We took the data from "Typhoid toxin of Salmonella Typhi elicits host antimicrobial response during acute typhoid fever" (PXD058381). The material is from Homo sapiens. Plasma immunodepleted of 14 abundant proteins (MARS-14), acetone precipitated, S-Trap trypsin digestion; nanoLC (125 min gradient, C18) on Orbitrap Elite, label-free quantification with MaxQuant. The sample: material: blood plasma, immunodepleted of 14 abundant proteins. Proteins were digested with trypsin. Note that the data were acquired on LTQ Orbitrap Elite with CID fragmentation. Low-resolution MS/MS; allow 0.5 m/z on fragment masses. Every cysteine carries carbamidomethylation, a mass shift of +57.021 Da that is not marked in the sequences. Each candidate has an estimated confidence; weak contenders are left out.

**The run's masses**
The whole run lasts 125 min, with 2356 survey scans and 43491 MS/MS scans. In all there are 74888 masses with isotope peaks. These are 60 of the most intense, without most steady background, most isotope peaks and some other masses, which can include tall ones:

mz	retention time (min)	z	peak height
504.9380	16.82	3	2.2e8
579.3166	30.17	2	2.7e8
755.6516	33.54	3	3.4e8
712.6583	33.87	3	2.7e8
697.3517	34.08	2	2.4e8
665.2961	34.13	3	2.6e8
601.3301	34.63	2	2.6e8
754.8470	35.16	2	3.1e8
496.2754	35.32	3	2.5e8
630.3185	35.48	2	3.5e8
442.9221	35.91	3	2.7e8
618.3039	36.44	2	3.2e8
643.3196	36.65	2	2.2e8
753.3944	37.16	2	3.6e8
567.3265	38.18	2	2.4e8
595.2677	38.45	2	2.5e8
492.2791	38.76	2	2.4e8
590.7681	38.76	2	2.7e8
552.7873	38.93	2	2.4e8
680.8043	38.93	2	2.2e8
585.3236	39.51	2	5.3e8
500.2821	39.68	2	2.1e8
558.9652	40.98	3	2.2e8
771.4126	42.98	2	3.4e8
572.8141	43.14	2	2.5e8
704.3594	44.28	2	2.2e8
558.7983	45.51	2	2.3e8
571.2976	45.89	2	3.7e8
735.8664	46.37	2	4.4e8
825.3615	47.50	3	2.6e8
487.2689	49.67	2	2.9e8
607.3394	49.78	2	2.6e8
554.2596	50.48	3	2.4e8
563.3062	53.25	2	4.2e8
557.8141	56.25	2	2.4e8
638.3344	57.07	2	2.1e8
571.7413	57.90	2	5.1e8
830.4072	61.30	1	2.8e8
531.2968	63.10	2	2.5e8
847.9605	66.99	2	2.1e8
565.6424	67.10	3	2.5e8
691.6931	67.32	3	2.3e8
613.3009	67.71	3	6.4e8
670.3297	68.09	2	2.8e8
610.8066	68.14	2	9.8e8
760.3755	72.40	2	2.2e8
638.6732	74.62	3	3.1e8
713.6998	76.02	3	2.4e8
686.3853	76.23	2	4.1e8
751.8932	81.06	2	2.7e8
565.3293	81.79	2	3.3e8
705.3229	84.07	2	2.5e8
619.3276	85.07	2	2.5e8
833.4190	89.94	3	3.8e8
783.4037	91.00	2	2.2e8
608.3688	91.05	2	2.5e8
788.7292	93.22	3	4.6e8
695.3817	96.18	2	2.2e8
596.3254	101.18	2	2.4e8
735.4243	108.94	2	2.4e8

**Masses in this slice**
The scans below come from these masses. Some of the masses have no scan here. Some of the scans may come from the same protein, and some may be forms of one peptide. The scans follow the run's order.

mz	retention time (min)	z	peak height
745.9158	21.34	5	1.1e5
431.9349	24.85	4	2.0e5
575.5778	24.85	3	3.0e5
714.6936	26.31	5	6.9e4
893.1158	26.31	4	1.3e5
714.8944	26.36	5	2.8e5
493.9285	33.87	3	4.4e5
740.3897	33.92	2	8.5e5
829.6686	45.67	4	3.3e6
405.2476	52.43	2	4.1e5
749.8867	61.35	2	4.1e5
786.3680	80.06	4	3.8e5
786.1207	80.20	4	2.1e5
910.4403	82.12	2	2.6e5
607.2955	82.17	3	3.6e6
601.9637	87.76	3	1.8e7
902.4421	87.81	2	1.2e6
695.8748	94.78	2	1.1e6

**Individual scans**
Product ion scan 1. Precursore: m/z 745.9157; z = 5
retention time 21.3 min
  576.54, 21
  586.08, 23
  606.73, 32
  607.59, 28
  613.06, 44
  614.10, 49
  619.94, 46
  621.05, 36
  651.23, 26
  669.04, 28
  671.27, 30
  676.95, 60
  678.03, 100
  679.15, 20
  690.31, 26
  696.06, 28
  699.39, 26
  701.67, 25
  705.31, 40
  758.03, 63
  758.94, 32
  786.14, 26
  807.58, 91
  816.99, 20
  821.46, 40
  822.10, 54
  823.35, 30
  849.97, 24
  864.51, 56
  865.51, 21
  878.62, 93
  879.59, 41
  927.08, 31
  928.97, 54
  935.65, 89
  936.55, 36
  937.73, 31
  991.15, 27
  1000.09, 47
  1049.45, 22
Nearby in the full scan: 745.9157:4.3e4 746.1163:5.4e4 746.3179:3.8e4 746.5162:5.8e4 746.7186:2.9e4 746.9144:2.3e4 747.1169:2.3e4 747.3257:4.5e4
Explained peaks: y15^3 586.08, b17^3 or y11^2 676.95, b11^2 678.03, y6 699.39, b12^2 758.03, b13^2 807.58, y14^2 849.97, b14^2 864.51, y15^2 878.62, b15^2 928.97, y16^2 935.65, y17^2 1000.09
First choice: NCETHKDDQLICVNENGGCEQYCSDHTGTKR
Match probability: 0.90
Also possible: none found
Protein: Coagulation factor VII (F7, P08709)

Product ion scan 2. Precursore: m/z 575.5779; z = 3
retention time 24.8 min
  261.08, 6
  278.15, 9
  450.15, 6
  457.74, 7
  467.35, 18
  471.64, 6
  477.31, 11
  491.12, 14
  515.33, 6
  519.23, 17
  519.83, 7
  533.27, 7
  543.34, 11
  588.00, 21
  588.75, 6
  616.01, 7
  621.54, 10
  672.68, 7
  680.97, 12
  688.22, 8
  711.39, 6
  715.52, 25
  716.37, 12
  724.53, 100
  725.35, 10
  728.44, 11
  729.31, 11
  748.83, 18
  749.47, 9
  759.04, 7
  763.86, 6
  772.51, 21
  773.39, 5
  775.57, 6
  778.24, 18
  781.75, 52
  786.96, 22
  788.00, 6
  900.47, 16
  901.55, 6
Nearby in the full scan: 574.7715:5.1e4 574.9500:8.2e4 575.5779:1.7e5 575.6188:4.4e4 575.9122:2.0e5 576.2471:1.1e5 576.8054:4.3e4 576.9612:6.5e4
Explained peaks: b2-NH3 261.08, b2 278.15, y3 467.35, y8^2 519.23, b4-H2O 533.27, y9^2 588.00, y10^2 680.97, b5 688.22, y11-H2O^2 715.52, y11^2 724.53, y5 728.44, y12-H2O^2 772.51, y12^2 781.75, y7 900.47, y7+i 901.55
First choice: YNSWHHGDFNYER
Match probability: 0.99
Also possible: none found
Protein: Mast/stem cell growth factor receptor Kit (KIT, P10721)

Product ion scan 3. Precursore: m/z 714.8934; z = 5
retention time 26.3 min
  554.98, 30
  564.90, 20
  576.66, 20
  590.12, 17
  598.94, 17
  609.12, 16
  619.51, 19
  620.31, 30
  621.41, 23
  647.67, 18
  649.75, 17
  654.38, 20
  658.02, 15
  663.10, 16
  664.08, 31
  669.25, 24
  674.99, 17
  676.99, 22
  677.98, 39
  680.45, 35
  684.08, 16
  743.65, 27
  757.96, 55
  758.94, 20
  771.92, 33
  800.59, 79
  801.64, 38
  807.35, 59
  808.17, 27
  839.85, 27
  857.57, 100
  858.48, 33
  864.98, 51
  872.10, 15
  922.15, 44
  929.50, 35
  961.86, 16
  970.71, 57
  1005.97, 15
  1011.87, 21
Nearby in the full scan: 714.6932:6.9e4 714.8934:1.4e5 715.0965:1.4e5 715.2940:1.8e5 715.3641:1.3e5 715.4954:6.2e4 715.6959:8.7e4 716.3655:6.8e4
Explained peaks: b9^2 564.90, y10^2 598.94, b11^2 677.98, b12^2 757.96, y14^2 800.59, b13^2 807.35, y16^2 922.15
First choice: NCETHKDDQLICVNEN[+0.9840]GGCEQYCSDHTGTK
Match probability: 0.40
Also possible: NCETHKDDQLICVN[+0.9840]ENGGCEQYCSDHTGTK (0.35); NCETHKDDQLICVNENGGCEQYCSDHTGTK with an M+1 precursor (0.05)
Protein: Coagulation factor VII (F7, P08709)

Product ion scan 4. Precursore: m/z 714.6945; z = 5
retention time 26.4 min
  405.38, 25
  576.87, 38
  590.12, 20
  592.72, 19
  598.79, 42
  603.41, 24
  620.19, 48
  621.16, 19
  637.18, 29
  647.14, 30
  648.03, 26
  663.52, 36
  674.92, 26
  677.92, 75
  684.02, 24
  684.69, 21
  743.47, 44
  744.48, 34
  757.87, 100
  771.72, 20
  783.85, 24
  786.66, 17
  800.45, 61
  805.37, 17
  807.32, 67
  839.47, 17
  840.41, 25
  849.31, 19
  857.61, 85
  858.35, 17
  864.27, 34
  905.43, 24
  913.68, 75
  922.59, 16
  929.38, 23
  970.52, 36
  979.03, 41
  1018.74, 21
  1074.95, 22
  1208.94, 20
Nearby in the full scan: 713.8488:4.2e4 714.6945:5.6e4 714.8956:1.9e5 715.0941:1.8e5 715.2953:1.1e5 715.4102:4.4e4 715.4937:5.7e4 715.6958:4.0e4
Against scan 1, the neutral mass is about 156.11 Da lighter. Shared peaks include scan 1's b11^2, b12^2, b13^2, b14^2 and b15^2. Shifted by that mass, divided by the ion's charge: that scan's y15^2 to 800.45 (y14^2 here).
Explained peaks: y10^2 598.79, y11^2 663.52, b11^2 677.92, y12^2 743.47, b12^2 757.87, y14^2 800.45, b13^2 807.32, y15^2 or y22^3 857.61, b14^2 864.27, y8 905.43, b15^2 929.38, y17^2 979.03
First choice: NCETHKDDQLICVNENGGCEQYCSDHTGTK
Match probability: 0.90
Also possible: none found
Protein: Coagulation factor VII (F7, P08709)

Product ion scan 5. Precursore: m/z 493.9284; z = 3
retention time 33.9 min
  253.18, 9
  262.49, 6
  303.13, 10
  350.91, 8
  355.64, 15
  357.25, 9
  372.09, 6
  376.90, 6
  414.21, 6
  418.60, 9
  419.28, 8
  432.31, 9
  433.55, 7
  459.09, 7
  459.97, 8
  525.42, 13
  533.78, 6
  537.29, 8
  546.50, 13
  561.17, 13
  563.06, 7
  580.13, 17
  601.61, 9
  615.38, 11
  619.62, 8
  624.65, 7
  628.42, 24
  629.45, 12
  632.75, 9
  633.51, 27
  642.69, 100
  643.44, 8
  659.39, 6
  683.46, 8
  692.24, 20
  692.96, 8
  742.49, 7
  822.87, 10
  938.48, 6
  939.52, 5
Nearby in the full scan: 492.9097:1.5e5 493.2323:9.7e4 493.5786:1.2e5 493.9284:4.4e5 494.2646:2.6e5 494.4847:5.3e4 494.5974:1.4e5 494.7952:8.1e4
Explained peaks: y2 303.13, b3 357.25, y6^2 372.09, y3 432.31, y9^2 533.78, y5 628.42, y5+i 629.45, y11-H2O^2 633.51, y11^2 642.69, y12^2 692.24, y6 742.49, y8 938.48
First choice: PVCGKPVNPVEQR
Match probability: 0.99
Also possible: none found
Protein: Complement C1r subcomponent (C1R, P00736)

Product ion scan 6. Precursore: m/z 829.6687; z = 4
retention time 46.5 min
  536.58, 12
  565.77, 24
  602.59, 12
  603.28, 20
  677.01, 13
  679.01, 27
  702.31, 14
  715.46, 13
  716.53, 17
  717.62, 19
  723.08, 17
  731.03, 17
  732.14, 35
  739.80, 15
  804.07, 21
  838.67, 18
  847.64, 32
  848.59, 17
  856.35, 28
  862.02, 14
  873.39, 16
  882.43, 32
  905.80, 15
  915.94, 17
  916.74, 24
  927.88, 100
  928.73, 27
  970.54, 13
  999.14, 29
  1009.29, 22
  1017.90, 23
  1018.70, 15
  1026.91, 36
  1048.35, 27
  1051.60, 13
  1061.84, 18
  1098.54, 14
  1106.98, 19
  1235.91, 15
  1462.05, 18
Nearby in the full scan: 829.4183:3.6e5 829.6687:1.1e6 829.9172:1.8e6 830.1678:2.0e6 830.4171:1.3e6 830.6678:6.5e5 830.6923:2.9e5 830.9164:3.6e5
Explained peaks: b15^3 565.77, y5 602.59, y6 715.46, b14^2 804.07, b7 838.67, b15^2 847.64, y8 915.94, b16^2 or y24^3 927.88, b18-H2O^2 1017.90, b18^2 1026.91, b19^2 1106.98, y13 1462.05
First choice: KGHVLFRPTVSQQQSCPTCSTSLLNGHFK with an M+1 precursor
Match probability: 0.25
Also possible: KGHVLFRPTVSQQQSCPTCSTSLLN[+0.9840]GHFK (0.10)
Protein: Inter-alpha-trypsin inhibitor heavy chain H1 (ITIH1, P19827), if the peptide is right

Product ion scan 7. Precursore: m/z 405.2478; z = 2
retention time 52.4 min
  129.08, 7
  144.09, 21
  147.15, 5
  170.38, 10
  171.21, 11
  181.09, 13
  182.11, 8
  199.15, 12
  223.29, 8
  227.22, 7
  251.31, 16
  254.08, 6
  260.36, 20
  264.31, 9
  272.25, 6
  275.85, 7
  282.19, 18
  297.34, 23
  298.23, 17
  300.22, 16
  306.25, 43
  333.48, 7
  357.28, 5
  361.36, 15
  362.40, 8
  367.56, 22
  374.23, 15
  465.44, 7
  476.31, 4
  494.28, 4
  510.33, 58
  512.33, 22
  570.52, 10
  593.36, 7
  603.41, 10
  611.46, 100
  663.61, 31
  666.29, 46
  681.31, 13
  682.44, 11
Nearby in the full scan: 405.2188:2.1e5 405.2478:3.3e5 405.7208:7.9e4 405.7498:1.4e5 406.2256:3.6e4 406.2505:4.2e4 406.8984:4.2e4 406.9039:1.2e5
Explained peaks: y1-H2O 129.08, y1 147.15, a2 171.21, b2-H2O 181.09, b2 199.15, y2 260.36, a3 272.25, b3-H2O 282.19, b3 300.22, y5^2 306.25, y4 510.33, y5-H2O 593.36, y5 611.46, b6 663.61
First choice: [+27.9949]-GLTLHLK
Match probability: 0.70
Also possible: none found
Protein: Complement C1r subcomponent (C1R, P00736), if the peptide is right

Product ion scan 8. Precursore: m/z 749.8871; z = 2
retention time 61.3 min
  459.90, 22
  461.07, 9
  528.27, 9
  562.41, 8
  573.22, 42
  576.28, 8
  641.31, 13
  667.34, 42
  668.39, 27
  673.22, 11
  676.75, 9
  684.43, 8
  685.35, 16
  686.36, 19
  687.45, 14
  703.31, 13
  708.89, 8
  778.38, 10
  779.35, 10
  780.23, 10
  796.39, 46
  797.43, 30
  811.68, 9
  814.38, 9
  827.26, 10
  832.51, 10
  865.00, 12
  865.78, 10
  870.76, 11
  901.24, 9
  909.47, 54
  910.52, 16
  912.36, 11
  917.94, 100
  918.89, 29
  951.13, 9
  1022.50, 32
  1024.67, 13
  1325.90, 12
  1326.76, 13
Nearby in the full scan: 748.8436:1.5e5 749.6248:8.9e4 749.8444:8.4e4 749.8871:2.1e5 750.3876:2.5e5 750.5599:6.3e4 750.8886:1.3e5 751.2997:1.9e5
Explained peaks: b5-NH3 573.22, y6 667.34, b6-H2O 685.35, b6-NH3 686.36, b6 703.31, y7-H2O 778.38, y7 796.39, y7+i 797.43, b7-H2O 814.38, b7 832.51, y8 909.47, y8+i 910.52, y9 1022.50, b12-NH3 1326.76
First choice: QGYQLIEGNQVLH
Match probability: 0.90
Also possible: none found
Protein: Complement C1r subcomponent (C1R, P00736)

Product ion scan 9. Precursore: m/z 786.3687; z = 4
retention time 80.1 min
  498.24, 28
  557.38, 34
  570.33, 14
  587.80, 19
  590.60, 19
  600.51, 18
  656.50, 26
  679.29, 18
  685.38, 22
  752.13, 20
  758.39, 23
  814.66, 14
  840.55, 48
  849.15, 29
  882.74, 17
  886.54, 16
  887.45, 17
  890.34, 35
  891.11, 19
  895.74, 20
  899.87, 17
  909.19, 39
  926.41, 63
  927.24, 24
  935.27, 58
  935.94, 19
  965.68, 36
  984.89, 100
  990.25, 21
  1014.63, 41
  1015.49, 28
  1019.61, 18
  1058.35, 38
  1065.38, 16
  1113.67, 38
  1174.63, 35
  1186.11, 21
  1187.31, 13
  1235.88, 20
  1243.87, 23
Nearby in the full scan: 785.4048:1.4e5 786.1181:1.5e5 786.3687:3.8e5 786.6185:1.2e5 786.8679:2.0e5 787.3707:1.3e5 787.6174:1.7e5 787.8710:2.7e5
Explained peaks: y3 498.24, y9^2 587.80, y5 656.50, y14^2 840.55, y7 886.54, y15^2 909.19, b17^2 935.94, y16^2 965.68, b18^2 984.89, y8 1014.63, y8+i 1015.49, b19^2 1065.38, y9 1174.63
First choice: [-17.0265]-QGYQLIEGNQVLHSFTAVCQDDGTWHR
Match probability: 0.99
Also possible: none found
Protein: Complement C1r subcomponent (C1R, P00736)

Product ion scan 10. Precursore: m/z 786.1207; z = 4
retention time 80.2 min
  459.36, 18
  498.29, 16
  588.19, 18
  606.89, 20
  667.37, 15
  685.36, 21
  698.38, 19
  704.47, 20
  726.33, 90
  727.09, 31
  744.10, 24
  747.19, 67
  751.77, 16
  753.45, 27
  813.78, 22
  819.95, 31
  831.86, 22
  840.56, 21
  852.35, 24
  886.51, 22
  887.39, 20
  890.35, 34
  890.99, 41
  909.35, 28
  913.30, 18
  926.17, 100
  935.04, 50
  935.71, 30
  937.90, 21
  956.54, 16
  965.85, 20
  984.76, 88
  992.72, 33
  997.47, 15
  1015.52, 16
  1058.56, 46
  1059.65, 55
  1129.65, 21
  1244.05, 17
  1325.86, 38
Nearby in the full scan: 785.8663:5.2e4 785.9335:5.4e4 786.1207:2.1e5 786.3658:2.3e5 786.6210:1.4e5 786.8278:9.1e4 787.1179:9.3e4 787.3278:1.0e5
Explained peaks: y3 498.29, b6-H2O 685.36, y6-H2O 753.45, y21^3 813.78, y14^2 840.56, y7 886.51, y15^2 909.35, b17^2 935.04, y16-H2O^2 956.54, y16^2 965.85, b18^2 984.76, y8-NH3 997.47, b22^2 1244.05, b12 1325.86
First choice: QGYQLIE[-18.0106]GNQVLHSFTAVCQDDGTWHR
Match probability: 0.15
Also possible: QGYQLIEGNQVLHSFT[-18.0106]AVCQDDGTWHR (0.05); QGYQLIEGNQVLHS[-18.0106]FTAVCQDDGTWHR (0.05)
The doubt is over which residue is modified.
Protein: Complement C1r subcomponent (C1R, P00736), if the peptide is right

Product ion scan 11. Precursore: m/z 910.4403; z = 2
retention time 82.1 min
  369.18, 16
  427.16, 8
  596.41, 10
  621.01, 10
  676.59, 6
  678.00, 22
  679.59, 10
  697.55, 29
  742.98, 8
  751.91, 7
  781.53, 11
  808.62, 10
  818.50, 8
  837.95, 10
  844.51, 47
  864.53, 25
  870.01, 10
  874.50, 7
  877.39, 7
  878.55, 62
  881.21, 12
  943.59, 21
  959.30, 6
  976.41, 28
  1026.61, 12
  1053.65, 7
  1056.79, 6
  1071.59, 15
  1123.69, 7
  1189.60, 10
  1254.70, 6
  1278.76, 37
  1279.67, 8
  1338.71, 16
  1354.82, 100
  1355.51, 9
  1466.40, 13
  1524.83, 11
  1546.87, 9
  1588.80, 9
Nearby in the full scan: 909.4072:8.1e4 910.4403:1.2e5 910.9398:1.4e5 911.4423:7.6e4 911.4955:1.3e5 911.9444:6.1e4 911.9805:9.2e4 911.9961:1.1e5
Explained peaks: y3 369.18, y5 596.41, y11^2 678.00, y6 697.55, y13^2 808.62, y7 844.51, b7 877.39, y8 943.59, b8 976.41, y9-H2O 1053.65, y9 1071.59, b9 1123.69, b11 1338.71, y11 1354.82, b13 1588.80
First choice: M[+15.9949]GNFPWQVFTNIHGR
Match probability: 0.99
Also possible: none found
Protein: Complement C1r subcomponent (C1R, P00736)

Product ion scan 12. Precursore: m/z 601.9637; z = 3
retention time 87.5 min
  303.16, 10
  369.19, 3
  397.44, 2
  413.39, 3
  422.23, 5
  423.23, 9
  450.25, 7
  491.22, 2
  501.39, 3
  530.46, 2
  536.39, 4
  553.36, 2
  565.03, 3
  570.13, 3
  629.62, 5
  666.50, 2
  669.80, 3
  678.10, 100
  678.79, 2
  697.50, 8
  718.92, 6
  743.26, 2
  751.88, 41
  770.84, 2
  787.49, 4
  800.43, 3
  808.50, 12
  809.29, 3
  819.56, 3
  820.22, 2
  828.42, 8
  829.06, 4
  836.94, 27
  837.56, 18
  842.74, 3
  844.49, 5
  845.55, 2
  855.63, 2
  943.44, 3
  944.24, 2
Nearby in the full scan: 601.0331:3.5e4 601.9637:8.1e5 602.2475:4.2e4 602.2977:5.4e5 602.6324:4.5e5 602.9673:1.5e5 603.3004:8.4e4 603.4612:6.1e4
Relative to scan 11, this peptide measures about 16.00 Da lighter. Shared peaks include that scan's y3, y6, y7, y11^2 and y13^2.
Explained peaks: b3 303.16, y3 369.19, b4 450.25, y9^2 536.39, y11^2 678.10, y6 697.50, y12^2 751.88, y13^2 808.50, y14^2 836.94, y7 844.49, y7+i 845.55
First choice: MGNFPWQVFTNIHGR
Match probability: 0.99
Also possible: none found
Protein: Complement C1r subcomponent (C1R, P00736)

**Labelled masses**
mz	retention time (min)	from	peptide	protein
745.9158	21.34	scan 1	NCETHKDDQLICVNENGGCEQYCSDHTGTKR	F7
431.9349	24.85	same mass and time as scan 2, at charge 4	YNSWHHGDFNYER	KIT
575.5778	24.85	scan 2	YNSWHHGDFNYER	KIT
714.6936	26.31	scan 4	NCETHKDDQLICVNENGGCEQYCSDHTGTK	F7
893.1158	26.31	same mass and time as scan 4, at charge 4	NCETHKDDQLICVNENGGCEQYCSDHTGTK	F7
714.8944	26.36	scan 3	NCETHKDDQLICVNEN[+0.9840]GGCEQYCSDHTGTK (modification uncertain)	F7
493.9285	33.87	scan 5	PVCGKPVNPVEQR	C1R
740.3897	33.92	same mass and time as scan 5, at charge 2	PVCGKPVNPVEQR	C1R
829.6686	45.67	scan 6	KGHVLFRPTVSQQQSCPTCSTSLLNGHFK with an M+1 precursor (only a guess)	ITIH1, if the peptide is right
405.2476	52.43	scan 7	[+27.9949]-GLTLHLK (uncertain)	C1R, if the peptide is right
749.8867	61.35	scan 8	QGYQLIEGNQVLH	C1R
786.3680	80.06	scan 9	[-17.0265]-QGYQLIEGNQVLHSFTAVCQDDGTWHR	C1R
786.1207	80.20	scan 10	QGYQLIE[-18.0106]GNQVLHSFTAVCQDDGTWHR (only a guess)	C1R, if the peptide is right
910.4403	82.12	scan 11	M[+15.9949]GNFPWQVFTNIHGR	C1R
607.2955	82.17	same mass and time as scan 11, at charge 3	M[+15.9949]GNFPWQVFTNIHGR	C1R
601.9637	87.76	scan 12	MGNFPWQVFTNIHGR	C1R
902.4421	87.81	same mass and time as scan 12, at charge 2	MGNFPWQVFTNIHGR	C1R
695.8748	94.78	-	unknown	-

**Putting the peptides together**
- Scans 1, 3 and 4: 2 peptides of Coagulation factor VII (F7, P08709). These scans cover residues 140-170 of its 466 residues.
- Scans 5, 8, 9, 11 and 12: 4 peptides of Complement C1r subcomponent (C1R, P00736). These scans cover residues 340-366, 449-461 and 472-486 of its 705 residues. Scans 7 and 10 may belong here too.